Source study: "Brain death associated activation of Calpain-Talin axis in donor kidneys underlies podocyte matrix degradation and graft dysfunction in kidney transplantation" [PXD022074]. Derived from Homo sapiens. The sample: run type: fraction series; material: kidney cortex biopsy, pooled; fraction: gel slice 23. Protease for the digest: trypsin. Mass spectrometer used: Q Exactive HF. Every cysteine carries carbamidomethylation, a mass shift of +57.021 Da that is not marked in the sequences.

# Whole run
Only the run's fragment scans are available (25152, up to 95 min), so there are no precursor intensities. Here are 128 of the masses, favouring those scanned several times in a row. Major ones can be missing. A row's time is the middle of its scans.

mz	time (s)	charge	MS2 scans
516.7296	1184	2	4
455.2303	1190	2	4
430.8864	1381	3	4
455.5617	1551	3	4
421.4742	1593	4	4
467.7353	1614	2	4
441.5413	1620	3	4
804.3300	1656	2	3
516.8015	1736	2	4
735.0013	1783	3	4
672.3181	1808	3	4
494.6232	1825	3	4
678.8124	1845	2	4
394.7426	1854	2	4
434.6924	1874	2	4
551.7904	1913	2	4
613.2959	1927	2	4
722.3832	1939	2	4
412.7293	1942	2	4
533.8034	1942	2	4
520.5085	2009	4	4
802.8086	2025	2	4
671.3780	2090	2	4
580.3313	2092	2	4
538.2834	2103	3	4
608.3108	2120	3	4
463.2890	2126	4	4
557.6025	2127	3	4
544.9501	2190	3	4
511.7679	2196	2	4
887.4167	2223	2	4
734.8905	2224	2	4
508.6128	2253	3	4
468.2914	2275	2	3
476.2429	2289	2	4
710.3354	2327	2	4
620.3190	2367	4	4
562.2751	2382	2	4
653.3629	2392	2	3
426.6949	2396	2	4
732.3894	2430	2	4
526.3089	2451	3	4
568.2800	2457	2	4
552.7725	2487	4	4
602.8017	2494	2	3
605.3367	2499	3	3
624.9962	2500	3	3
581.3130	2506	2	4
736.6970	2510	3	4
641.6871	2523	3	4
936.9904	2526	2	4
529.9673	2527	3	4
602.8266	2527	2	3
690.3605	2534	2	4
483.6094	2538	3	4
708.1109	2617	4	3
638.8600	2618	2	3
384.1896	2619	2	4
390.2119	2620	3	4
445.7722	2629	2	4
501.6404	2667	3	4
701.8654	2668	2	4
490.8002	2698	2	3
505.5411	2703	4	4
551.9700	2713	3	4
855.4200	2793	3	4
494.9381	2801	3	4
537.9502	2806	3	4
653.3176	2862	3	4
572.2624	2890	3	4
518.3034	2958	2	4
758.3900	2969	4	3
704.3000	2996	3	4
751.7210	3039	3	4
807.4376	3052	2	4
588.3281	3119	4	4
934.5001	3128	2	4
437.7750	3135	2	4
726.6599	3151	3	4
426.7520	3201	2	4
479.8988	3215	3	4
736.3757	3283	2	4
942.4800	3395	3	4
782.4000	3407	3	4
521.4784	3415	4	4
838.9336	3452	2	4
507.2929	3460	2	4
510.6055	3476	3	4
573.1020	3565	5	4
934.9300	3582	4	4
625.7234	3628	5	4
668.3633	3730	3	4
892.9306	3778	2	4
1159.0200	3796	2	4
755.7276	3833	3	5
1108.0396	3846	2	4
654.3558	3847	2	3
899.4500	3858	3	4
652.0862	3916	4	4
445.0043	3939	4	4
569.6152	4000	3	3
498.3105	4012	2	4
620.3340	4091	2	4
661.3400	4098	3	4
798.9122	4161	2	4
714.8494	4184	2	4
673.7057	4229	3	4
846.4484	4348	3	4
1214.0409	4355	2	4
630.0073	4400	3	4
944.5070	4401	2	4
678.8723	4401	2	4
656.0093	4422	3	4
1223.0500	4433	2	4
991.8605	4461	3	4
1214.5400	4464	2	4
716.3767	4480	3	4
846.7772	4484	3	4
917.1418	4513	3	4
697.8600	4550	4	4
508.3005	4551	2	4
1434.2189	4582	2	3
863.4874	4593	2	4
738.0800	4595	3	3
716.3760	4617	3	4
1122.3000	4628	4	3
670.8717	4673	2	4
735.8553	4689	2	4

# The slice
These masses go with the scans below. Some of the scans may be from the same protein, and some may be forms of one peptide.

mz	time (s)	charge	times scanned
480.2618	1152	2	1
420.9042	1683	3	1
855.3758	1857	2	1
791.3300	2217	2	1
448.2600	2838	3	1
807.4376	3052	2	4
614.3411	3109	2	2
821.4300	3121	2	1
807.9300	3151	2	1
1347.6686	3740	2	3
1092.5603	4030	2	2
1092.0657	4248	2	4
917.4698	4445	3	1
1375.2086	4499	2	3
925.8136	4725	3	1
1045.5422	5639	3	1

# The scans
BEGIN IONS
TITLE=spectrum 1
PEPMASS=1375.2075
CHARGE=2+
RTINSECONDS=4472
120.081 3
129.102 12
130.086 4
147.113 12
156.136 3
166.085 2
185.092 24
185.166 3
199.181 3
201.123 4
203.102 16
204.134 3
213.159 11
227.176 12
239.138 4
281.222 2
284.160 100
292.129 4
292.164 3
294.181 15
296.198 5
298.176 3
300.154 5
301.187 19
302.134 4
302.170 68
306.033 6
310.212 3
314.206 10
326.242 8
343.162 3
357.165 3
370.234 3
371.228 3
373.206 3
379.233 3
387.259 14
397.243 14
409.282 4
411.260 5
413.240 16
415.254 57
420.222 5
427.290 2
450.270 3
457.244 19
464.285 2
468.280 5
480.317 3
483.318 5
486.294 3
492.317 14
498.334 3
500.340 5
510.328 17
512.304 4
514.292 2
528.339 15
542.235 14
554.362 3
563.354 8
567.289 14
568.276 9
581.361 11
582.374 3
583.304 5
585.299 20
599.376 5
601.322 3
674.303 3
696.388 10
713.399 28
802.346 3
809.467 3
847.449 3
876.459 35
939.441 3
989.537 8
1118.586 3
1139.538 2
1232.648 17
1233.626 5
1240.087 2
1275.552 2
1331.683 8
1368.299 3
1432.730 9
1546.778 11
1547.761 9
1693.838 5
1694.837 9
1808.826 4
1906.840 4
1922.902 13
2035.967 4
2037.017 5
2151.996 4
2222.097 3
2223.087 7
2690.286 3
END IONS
Peak labels: y1 +K (147.113); y2 +F (294.181); y3 +Y (457.244); y4 +Q (585.299); y5 +K (713.399); y6 +Y (876.459); y7 +I (989.537); y8 +E (1118.586); y9 +N (1232.648); y10 +V (1331.683); y11 +T (1432.730); y12 +N (1546.778); y13 +F (1693.838); y15 +ND (1922.902); y18 +ADI (2222.097); b2 +TT (203.102); b3 +V (302.170); b4 +L (415.254); b5 +L (528.339); b6 +A (599.376); b18 (2037.017); y1-H2O (129.102); y1-NH3 (130.086); y4-H2O (567.289); y4-NH3 (568.276); b2-H2O (185.092); b3-H2O (284.160); b4-H2O (397.243); b5-H2O (510.328); b6-H2O (581.361); b7-H2O (696.388); b8-H2O (809.467); a4 (387.259); a5 (500.340); internal VL-CO (185.166); internal LL-CO (199.181); internal TV (201.123); internal VL (213.159); internal LL (227.176); internal QY (292.129); internal YK (292.164); internal TVL-H2O (296.198); internal LAD (300.154); internal TVL (314.206); internal VLL (326.242); internal DIN (343.162); internal LLAD (413.240); internal YKQ (420.222); internal TVLL (427.290); imm(F) (120.081); y13 isotope (1694.837); y18 isotope (2223.087)
First choice: TTVLLADINDFNTVNEIYKQYFK
Est. probability: 0.99
Protein: 2-iminobutanoate/2-iminopropanoate deaminase (RIDA, P52758)

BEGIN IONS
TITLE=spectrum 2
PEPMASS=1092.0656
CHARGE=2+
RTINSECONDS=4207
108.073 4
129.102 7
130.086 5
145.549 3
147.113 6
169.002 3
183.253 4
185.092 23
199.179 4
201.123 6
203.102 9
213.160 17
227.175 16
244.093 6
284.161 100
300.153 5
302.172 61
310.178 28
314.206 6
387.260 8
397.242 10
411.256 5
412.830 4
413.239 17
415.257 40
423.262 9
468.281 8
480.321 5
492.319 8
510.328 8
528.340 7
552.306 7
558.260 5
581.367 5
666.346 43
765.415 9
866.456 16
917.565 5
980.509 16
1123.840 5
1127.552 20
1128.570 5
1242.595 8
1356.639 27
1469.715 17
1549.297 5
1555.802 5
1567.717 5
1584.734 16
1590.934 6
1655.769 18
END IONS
Relative to scan 1, this peptide measures about 566.28 Da lighter. The peaks in common include that scan's b2, b3, b4, b5 and y1. Shifted by that mass: that scan's y6 to 310.178 (y2 here), y7 to 423.262 (y3 here), y8 to 552.306 (y4 here), y10 to 765.415 (y6 here), y11 to 866.456 (y7 here).
Peak labels: y1 +K (147.113); y2 +Y (310.178); y3 +I (423.262); y4 +E (552.306); y5 +N (666.346); y6 +V (765.415); y7 +T (866.456); y8 +N (980.509); y9 +F (1127.552); y10 +D (1242.595); y11 +N (1356.639); y12 +I (1469.715); y13 +D (1584.734); y14 +A (1655.769); b2 +TT (203.102); b3 +V (302.172); b4 +L (415.257); b5 +L (528.340); y1-H2O (129.102); y1-NH3 (130.086); y13-NH3 (1567.717); b2-H2O (185.092); b3-H2O (284.161); b4-H2O (397.242); b5-H2O (510.328); b6-H2O (581.367); a4 (387.260); internal LL-CO (199.179); internal TV (201.123); internal VL (213.160); internal LL (227.175); internal NE (244.093); internal LAD (300.153); internal TVL (314.206); internal LLAD (413.239)
First choice: TTVLLADINDFNTVNEIYK
Est. probability: 0.99
Protein: 2-iminobutanoate/2-iminopropanoate deaminase (RIDA, P52758)

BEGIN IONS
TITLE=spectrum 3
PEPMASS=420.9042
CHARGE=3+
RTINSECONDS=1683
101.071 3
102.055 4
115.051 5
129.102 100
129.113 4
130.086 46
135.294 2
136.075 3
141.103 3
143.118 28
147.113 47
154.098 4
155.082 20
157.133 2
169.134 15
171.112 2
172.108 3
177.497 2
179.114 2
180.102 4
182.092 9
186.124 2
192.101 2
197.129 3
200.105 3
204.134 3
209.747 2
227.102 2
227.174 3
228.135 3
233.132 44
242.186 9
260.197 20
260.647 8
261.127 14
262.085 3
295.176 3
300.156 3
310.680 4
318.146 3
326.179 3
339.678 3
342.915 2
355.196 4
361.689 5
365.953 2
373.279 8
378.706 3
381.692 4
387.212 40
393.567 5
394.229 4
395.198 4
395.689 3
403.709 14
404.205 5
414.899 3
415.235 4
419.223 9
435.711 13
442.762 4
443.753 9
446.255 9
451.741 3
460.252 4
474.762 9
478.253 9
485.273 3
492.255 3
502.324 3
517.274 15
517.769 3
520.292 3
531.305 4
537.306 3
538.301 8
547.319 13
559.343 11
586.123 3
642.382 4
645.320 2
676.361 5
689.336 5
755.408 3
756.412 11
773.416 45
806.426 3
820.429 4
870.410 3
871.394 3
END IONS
Peak labels: y1 +K (147.113); y2 +L (260.197); y3 +I (373.279); y4 +E (502.324); y5 +G (559.343); y7 +NM[Oxidation] (820.429); y8++ +K (474.762); y9++ +L (531.305); b2 +QA (200.105); y1-H2O (129.102); y1-NH3 (130.086); y2-H2O (242.186); y6-CH4SO (642.382); y8-CH4SO++ (442.762); b2-H2O (182.092); b3-H2O (295.176); b5-H2O (537.306); b5-NH3 (538.301); b8-H2O (870.410); b8-NH3 (871.394); b8-H2O++ (435.711); b9-H2O++ (492.255); a1 (101.071); a2 (172.108); parent-H2O+++ (414.899); parent-NH3+++ (415.235); internal GEI (300.156); imm(E) (102.055)
First choice: QALKNM[Oxidation]GEILK
Est. probability: 0.99
Protein: 2-iminobutanoate/2-iminopropanoate deaminase (RIDA, P52758)

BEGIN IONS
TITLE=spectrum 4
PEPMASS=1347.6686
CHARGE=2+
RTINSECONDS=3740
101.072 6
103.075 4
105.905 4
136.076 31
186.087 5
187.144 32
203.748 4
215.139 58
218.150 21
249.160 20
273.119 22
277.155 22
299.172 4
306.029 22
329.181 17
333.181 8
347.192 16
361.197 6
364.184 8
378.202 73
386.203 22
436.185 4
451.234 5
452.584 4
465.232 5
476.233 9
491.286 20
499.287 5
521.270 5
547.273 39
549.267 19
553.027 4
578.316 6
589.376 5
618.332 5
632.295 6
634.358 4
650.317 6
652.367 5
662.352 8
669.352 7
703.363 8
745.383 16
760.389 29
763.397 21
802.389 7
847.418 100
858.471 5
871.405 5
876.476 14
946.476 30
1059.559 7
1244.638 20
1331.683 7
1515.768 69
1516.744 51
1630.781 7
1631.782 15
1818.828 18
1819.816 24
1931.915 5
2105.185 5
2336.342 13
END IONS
Peak labels: y2 +AK (218.150); y3 +E (347.192); y4 +E (476.233); y5 +A (547.273); y7 +GV (703.363); y8 +G (760.389); y9 +S (847.418); y10 +V (946.476); y11 +L (1059.559); y13 +GQ (1244.638); y14 +S (1331.683); y16 +PS (1515.768); y17 +D (1630.781); y19 +GM (1818.828); y20 +I (1931.915); b2 +TI (215.139); b3 +Y (378.202); b4 +I (491.286); b5 +S (578.316); b7 +GQ (763.397); b8 +I (876.476); y3-H2O (329.181); b7-H2O (745.383); b8-H2O (858.471); a2 (187.144); internal GQ (186.087); internal IY-CO (249.160); internal SGQ (273.119); internal IY (277.155); internal GQI (299.172); internal YIS (364.184); internal ISGQ (386.203); imm(Q) (101.072); imm(Y) (136.076)
First choice: TIYISGQIGMDPSSGQLVSGGVAEEAK
Est. probability: 0.99
Protein: 2-iminobutanoate/2-iminopropanoate deaminase (RIDA, P52758)

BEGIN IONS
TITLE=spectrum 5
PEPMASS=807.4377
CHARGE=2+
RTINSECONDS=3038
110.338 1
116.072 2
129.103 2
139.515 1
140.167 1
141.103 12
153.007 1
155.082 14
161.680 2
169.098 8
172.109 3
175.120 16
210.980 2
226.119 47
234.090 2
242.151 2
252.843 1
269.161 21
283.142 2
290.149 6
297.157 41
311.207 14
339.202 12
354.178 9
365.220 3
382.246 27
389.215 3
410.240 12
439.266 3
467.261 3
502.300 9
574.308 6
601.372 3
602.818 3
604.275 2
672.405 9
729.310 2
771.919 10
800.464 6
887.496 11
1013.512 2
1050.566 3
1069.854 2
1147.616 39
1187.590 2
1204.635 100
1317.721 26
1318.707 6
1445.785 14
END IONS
Peak labels: y1 +R (175.120); y2 +D (290.149); y3 +V (389.215); y4 +L (502.300); y5 +V (601.372); y6 +A (672.405); y7 +Q (800.464); y8 +S (887.496); y9 +Y (1050.566); y10 +P (1147.616); y10++ (574.308); y11 +G (1204.635); y11++ (602.818); y12 +I (1317.721); y14 +GA (1445.785); y15++ +P (771.919); b2 +AP (169.098); b3 +G (226.119); b4 +A (297.157); b5 +I (410.240); b6 +G (467.261); b11 (1013.512); a2 (141.103); a4 (269.161); a5 (382.246); a6 (439.266); internal PG (155.082); internal GAI (242.151); internal PGAI (339.202)
First choice: APGAIGPYSQAVLVDR
Est. probability: 0.99
Protein: 2-iminobutanoate/2-iminopropanoate deaminase (RIDA, P52758)

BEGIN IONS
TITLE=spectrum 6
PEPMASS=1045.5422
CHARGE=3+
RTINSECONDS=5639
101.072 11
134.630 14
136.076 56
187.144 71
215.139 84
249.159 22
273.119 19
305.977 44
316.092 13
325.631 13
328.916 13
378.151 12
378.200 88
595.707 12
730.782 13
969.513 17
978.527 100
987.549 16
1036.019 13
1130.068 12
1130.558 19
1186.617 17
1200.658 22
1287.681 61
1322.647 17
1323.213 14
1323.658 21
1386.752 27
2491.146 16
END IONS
Relative to scan 4, the neutral mass is about 440.28 Da heavier. The peaks in common include scan 4's b2 and b3. Shifted by that mass: scan 4's y5 to 987.549 (y9 here), y8 to 1200.658 (y12 here), y9 to 1287.681 (y13 here), y10 to 1386.752 (y14 here).
Peak labels: y9 (987.549); y12 +GGV (1200.658); y13 +S (1287.681); y14 +V (1386.752); y20++ (978.527); y21++ +D (1036.019); y23++ +GM (1130.068); y24++ +I (1186.617); y27++ +SGQ (1322.647); b2 +TI (215.139); b3 +Y (378.200); y20-H2O++ (969.513); a2 (187.144); internal SGQ (273.119); imm(Q) (101.072); imm(Y) (136.076)
First choice: TIYISGQIGMDPSSGQLVSGGVAEEAKQALK
Est. probability: 0.90
Protein: 2-iminobutanoate/2-iminopropanoate deaminase (RIDA, P52758)

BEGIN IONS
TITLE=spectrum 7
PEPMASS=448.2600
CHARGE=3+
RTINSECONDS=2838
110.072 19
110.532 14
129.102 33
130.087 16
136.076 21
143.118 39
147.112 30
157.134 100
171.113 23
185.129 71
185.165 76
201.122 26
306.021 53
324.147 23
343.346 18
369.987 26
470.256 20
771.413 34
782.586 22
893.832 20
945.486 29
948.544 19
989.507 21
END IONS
Peak labels: none
First choice: unknown

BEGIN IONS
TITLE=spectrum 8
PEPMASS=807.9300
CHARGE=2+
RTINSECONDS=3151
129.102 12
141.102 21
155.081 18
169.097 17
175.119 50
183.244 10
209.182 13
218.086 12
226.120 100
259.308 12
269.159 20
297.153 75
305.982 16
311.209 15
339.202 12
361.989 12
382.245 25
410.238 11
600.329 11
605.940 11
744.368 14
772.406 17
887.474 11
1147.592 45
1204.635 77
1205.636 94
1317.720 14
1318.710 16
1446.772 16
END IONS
Peak labels: y1 +R (175.119); y10 (1147.592); y11 +G (1204.635); y12 +I (1317.720); b2 +AP (169.097); b3 +G (226.120); b4 +A (297.153); b5 +I (410.238); a2 (141.102); a4 (269.159); a5 (382.245); internal PG (155.081); internal PGAI (339.202); y11 isotope (1205.636)
First choice: APGAIGPYSQAVLVDR selected as M+1
Est. probability: 0.70
Protein: 2-iminobutanoate/2-iminopropanoate deaminase (RIDA, P52758), if the peptide is right

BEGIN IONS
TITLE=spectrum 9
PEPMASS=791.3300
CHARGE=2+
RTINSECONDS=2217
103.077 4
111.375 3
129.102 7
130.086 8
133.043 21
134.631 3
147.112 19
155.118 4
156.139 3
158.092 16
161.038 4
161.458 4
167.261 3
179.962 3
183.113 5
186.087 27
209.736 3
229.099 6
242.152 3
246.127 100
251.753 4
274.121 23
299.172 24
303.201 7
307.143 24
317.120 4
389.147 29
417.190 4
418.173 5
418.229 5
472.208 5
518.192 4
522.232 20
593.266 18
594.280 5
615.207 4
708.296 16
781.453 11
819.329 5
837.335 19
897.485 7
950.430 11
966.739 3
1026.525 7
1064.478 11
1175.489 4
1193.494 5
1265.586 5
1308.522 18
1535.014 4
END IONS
Peak labels: y1 +K (147.112); y2 +C (307.143); y4 +SQ (522.232); y5 +A (593.266); y6 +D (708.296); y7 +E (837.335); y8 +L (950.430); y9 +N (1064.478); y10 +E (1193.494); y11 +D (1308.522); b2 +CL (274.121); b3 +D (389.147); b4 +E (518.192); y1-H2O (129.102); y1-NH3 (130.086); y3-H2O (417.190); y3-NH3 (418.173); y7-H2O (819.329); y10-H2O (1175.489); b5-NH3 (615.207); a1 (133.043); a2 (246.127)
First choice: CLDENLEDASQCK
Est. probability: 0.99
Protein: Cytochrome c oxidase assembly factor 6 homolog (COA6, Q5JTJ3)
Further peaks fit a co-eluting peptide: NALQQENHIIDGVK, 2+, precursor 789.92. Ions: b2 (186.087); b3 (299.172); y3 (303.201); y4 (418.229); y7 (781.453)

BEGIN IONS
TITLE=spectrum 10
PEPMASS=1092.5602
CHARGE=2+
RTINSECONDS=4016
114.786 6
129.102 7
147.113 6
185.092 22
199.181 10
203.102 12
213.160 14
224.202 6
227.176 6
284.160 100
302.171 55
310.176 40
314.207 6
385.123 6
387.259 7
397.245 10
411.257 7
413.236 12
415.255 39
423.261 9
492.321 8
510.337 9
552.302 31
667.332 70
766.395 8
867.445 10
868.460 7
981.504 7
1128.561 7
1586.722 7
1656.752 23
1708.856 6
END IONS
Compared with scan 2, this peptide measures about 0.99 Da heavier. The peaks in common include that scan's b2, b3, b4, y1, y2, y3 and y4. Moved by the same mass: scan 2's y5 to 667.332, y6 to 766.395, y7 to 867.445, y9 to 1128.561.
Peak labels: y1 +K (147.113); y2 +Y (310.176); y3 +I (423.261); y4 +E (552.302); y5 +N[Deamidated] (667.332); y6 +V (766.395); y7 +T (867.445); y9 +FN (1128.561); b2 +TT (203.102); b3 +V (302.171); b4 +L (415.255); y1-H2O (129.102); b2-H2O (185.092); b3-H2O (284.160); b4-H2O (397.245); a4 (387.259); internal LL-CO (199.181); internal VL (213.160); internal LL (227.176); internal TVL (314.207)
First choice: TTVLLADINDFNTVN[Deamidated]EIYK
Est. probability: 0.99
Protein: 2-iminobutanoate/2-iminopropanoate deaminase (RIDA, P52758)

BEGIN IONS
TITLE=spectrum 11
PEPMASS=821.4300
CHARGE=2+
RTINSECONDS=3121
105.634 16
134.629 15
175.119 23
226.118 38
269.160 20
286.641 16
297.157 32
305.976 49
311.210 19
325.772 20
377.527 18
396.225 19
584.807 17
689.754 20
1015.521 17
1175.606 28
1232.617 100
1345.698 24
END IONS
Peak labels: y1 +R (175.119); y10 (1175.606); y11 +G (1232.617); y12 +I (1345.698); b3 +APG (226.118); b4 +A (297.157); a4 (269.160); internal PGAIG (396.225)
First choice: APGAIGPYS[Formyl]QAVLVDR
Est. probability: 0.35
Protein: 2-iminobutanoate/2-iminopropanoate deaminase (RIDA, P52758), if the peptide is right

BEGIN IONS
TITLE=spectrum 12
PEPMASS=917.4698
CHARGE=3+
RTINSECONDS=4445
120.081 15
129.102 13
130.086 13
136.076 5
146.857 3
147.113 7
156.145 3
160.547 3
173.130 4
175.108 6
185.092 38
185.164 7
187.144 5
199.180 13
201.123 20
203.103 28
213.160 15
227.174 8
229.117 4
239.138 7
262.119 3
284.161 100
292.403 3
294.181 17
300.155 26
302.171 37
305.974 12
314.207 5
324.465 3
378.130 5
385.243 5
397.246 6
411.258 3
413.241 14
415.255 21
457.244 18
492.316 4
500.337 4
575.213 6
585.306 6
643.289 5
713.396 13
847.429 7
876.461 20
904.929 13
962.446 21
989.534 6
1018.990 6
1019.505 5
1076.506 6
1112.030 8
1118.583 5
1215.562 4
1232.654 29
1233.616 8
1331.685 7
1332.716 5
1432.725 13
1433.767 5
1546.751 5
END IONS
Compared with scan 1, the neutral mass is about 0.99 Da heavier. Recurring here: scan 1's y4, y5, y6, y7, y8, y9, y10 and y11.
Peak labels: y1 +K (147.113); y2 +F (294.181); y3 +Y (457.244); y4 +Q (585.306); y5 +K (713.396); y6 +Y (876.461); y7 +I (989.534); y8 +E (1118.583); y9 +N (1232.654); y10 +V (1331.685); y11 +T (1432.725); y13++ +FN (847.429); y14++ +D (904.929); y15++ +N[Deamidated] (962.446); y16++ +I (1018.990); y17++ +D (1076.506); y18++ +A (1112.030); b2 +TT (203.103); b3 +V (302.171); b4 +L (415.255); y1-H2O (129.102); y1-NH3 (130.086); b2-H2O (185.092); b3-H2O (284.161); b4-H2O (397.246); a2 (175.108); internal TV-CO (173.130); internal VL-CO (185.164); internal LL-CO (199.180); internal TV (201.123); internal VL (213.160); internal LL (227.174); internal DI (229.117); internal FN (262.119); internal LAD (300.155); internal TVL (314.207); internal N[Deamidated]DF (378.130); internal LLAD (413.241); imm(F) (120.081); imm(Y) (136.076)
First choice: TTVLLADIN[Deamidated]DFNTVNEIYKQYFK
Est. probability: 0.90
Protein: 2-iminobutanoate/2-iminopropanoate deaminase (RIDA, P52758)

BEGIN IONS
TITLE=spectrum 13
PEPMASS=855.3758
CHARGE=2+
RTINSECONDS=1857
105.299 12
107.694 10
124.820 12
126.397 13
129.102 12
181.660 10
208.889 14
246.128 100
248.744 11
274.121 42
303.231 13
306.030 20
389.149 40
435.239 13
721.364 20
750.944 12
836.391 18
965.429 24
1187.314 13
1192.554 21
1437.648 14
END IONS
Against scan 9, the neutral mass is about 128.09 Da heavier. Recurring here: scan 9's b2 and b3. Shifted by that mass: that scan's y2 to 435.239 (y3 here), y5 to 721.364 (y6 here), y6 to 836.391 (y7 here), y7 to 965.429 (y8 here), y9 to 1192.554 (y10 here).
Peak labels: y3 +CKK (435.239); y6 +ASQ (721.364); y7 +D (836.391); y8 +E (965.429); y10 +NL (1192.554); b2 +CL (274.121); b3 +D (389.149); y1-H2O (129.102); a2 (246.128)
First choice: CLDENLEDASQCKK
Est. probability: 0.99
Protein: Cytochrome c oxidase assembly factor 6 homolog (COA6, Q5JTJ3)

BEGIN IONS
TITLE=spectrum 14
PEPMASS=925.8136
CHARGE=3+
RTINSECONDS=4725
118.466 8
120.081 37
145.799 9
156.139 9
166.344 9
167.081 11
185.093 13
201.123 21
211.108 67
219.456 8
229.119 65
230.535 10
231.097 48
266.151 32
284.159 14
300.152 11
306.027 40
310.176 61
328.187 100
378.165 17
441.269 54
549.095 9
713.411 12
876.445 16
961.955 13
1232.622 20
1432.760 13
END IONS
Peak labels: y5 (713.411); y6 +Y (876.445); y9 +NEI (1232.622); y11 +TV (1432.760); y15++ (961.955); b2 +[Delta:H(2)C(2)]-TT (229.119); b3 +V (328.187); b4 +L (441.269); b2-H2O (211.108); b3-H2O (310.176); a2 (201.123); imm(F) (120.081)
First choice: [Delta:H(2)C(2)]-TTVLLADINDFNTVNEIYKQYFK
Est. probability: 0.40
Protein: 2-iminobutanoate/2-iminopropanoate deaminase (RIDA, P52758), if the peptide is right

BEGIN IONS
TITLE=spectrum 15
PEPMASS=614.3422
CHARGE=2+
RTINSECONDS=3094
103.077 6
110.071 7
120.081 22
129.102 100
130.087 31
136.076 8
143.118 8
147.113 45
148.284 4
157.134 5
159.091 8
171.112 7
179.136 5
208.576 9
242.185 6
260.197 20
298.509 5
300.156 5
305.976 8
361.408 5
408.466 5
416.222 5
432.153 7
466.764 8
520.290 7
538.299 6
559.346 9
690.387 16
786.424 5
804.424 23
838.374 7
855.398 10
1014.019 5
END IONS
Compared with scan 3, the neutral mass is about 33.02 Da lighter. Shared peaks include scan 3's y1, y2 and y5.
Peak labels: y1 +K (147.113); y2 +L (260.197); y5 +GEI (559.346); y6 +M (690.387); y7 +N (804.424); y8++ +K (466.764); b5 (538.299); b8 +MGE (855.398); y1-H2O (129.102); y1-NH3 (130.087); y2-H2O (242.185); y7-H2O (786.424); b5-H2O (520.290); b8-NH3 (838.374); internal GEI (300.156); internal NMGE (432.153)
First choice: [Gln->pyro-Glu]-QALKNMGEILK
Est. probability: 0.99
Protein: 2-iminobutanoate/2-iminopropanoate deaminase (RIDA, P52758)

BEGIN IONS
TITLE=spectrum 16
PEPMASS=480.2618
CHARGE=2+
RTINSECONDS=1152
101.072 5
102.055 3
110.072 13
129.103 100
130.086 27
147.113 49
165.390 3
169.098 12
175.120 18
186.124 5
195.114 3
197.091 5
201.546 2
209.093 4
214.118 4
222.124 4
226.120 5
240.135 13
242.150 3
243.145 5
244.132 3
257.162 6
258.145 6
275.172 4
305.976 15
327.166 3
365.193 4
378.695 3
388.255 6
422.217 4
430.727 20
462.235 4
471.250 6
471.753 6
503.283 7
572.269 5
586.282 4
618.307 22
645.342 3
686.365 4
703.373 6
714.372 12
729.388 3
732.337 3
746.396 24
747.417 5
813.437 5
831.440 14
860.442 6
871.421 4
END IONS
Peak labels: y1 +K (147.113); y2 +Q (275.172); y3 +I (388.255); y4 +D (503.283); y5 +D (618.307); y6 +K (746.396); y7 +N (860.442); y7++ (430.727); b2 +VN (214.118); b5 +KDD (572.269); y1-H2O (129.103); y1-NH3 (130.086); y2-H2O (257.162); y2-NH3 (258.145); y6-NH3 (729.388); y6-NH3++ (365.193); y7-NH3++ (422.217); b2-NH3 (197.091); a2 (186.124); parent-H2O++ (471.250); parent-NH3++ (471.753); internal IQ (242.150); internal NK (243.145); imm(Q) (101.072)
First choice: VNKDDIQK
Est. probability: 0.99
Protein: Myosin-10 (MYH10, P35580) (or a close relative)

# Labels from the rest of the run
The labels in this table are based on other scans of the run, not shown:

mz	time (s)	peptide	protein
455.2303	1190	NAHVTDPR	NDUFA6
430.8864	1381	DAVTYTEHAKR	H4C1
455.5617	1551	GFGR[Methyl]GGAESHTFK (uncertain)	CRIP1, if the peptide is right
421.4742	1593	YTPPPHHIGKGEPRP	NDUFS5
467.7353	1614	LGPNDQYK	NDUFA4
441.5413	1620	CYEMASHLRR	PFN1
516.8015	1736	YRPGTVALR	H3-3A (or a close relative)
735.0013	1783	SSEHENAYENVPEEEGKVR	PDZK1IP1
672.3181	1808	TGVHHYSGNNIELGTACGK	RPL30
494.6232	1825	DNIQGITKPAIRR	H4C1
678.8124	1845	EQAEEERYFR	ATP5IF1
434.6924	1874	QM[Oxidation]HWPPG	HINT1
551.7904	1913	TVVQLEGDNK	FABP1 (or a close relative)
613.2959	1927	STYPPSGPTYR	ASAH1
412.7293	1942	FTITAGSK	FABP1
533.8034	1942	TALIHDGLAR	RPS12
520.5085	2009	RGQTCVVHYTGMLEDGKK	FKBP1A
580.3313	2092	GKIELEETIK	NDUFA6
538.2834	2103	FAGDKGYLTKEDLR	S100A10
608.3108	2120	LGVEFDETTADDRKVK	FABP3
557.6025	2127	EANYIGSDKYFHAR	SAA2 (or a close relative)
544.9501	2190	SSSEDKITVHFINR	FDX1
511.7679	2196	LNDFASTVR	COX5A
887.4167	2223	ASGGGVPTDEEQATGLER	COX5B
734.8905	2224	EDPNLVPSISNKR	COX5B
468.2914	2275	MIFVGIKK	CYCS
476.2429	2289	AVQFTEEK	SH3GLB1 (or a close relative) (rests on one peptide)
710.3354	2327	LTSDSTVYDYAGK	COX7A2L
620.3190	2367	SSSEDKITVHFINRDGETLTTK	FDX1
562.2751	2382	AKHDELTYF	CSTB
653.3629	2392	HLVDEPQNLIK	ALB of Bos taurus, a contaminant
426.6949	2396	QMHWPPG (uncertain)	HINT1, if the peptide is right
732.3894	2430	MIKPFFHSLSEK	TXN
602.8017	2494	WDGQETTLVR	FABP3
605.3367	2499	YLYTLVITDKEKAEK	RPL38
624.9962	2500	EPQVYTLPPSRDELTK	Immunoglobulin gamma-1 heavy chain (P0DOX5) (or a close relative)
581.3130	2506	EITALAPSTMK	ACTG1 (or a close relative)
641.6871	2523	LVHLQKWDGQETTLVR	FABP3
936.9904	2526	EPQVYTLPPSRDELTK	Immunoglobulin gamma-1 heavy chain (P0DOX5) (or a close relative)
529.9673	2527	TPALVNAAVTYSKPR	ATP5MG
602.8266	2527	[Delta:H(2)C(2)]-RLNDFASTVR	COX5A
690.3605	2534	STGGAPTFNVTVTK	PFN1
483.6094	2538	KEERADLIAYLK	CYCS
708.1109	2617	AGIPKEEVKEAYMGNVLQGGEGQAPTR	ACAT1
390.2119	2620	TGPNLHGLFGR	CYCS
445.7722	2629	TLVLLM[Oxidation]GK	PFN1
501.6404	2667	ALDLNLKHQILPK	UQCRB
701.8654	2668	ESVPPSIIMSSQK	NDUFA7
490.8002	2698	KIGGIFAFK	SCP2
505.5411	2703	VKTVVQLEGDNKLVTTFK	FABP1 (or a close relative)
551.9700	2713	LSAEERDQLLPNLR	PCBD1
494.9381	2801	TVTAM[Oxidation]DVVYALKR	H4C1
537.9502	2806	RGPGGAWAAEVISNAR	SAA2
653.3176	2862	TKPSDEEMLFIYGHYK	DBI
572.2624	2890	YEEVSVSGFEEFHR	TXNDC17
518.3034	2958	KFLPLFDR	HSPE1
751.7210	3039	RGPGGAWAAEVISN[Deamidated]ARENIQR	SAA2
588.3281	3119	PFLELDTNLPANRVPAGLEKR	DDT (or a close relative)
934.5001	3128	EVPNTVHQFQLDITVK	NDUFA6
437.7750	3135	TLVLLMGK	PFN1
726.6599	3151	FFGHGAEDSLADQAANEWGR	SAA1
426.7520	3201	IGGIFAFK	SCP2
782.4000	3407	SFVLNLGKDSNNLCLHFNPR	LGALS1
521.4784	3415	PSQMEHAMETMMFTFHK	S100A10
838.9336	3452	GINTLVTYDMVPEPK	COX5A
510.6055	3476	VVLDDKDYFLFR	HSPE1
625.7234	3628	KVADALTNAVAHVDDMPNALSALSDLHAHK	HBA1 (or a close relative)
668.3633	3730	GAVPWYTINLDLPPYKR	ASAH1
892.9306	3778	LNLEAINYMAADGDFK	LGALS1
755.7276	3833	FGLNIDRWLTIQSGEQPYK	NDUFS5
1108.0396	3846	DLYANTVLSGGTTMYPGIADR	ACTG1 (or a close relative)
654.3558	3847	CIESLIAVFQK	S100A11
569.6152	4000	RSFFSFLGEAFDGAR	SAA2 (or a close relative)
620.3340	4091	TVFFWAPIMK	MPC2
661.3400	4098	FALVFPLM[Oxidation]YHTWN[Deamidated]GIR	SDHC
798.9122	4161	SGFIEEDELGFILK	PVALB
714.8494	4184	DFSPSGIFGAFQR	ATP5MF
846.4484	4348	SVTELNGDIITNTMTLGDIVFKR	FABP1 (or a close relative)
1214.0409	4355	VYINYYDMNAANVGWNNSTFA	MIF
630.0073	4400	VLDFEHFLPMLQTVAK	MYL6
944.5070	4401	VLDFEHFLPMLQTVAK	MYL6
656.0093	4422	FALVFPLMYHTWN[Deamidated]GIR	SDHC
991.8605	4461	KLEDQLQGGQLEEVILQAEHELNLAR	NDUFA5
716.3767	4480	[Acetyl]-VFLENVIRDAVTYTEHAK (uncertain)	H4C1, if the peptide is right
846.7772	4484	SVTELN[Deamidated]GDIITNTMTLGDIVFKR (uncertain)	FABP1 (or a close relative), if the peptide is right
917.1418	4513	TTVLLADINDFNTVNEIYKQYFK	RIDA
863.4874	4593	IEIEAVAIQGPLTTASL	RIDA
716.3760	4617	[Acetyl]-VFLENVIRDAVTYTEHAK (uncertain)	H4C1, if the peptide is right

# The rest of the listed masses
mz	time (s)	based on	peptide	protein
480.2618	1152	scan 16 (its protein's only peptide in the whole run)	VNKDDIQK	MYH10 (or a close relative) (rests on one peptide)
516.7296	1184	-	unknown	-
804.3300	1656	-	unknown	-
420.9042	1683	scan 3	QALKNM[Oxidation]GEILK	RIDA
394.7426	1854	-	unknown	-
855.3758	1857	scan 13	CLDENLEDASQCKK	COA6
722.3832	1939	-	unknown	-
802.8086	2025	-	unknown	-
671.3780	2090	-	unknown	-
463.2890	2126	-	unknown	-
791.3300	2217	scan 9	CLDENLEDASQCK	COA6
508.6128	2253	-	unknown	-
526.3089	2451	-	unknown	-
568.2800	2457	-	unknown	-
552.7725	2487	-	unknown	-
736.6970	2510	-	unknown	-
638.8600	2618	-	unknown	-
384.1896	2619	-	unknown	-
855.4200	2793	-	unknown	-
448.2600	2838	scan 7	unknown	-
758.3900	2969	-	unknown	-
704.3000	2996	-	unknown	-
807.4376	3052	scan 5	APGAIGPYSQAVLVDR	RIDA
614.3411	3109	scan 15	[Gln->pyro-Glu]-QALKNMGEILK	RIDA
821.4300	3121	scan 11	APGAIGPYS[Formyl]QAVLVDR (only a guess)	RIDA, if the peptide is right
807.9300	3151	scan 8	APGAIGPYSQAVLVDR selected as M+1 (uncertain)	RIDA, if the peptide is right
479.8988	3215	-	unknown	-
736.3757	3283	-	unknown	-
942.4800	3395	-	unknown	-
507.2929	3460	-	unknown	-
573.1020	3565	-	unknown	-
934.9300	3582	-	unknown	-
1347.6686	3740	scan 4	TIYISGQIGMDPSSGQLVSGGVAEEAK	RIDA
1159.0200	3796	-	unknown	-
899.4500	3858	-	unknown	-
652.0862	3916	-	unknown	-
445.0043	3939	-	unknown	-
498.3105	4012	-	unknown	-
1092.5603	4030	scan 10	TTVLLADINDFNTVN[Deamidated]EIYK	RIDA
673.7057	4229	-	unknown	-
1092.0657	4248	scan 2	TTVLLADINDFNTVNEIYK	RIDA
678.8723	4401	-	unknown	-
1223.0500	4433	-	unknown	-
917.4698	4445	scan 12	TTVLLADIN[Deamidated]DFNTVNEIYKQYFK	RIDA
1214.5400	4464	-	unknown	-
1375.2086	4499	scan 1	TTVLLADINDFNTVNEIYKQYFK	RIDA
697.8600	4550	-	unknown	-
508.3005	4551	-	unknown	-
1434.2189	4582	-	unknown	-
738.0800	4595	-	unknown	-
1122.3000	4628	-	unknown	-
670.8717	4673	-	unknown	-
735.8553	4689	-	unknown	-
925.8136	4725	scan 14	[Delta:H(2)C(2)]-TTVLLADINDFNTVNEIYKQYFK (only a guess)	RIDA, if the peptide is right
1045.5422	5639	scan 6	TIYISGQIGMDPSSGQLVSGGVAEEAKQALK	RIDA

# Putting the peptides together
- Scans 1, 2, 3, 4, 5, 6, 10, 12 and 15: 6 peptides of 2-iminobutanoate/2-iminopropanoate deaminase (RIDA, P52758). These scans cover residues 14-67 and 79-101 of its 137 residues. Scans 8, 11 and 14 may belong here too.
- Scans 9 and 13: 2 peptides of Cytochrome c oxidase assembly factor 6 homolog (COA6, Q5JTJ3). These scans cover residues 68-81 of its 125 residues.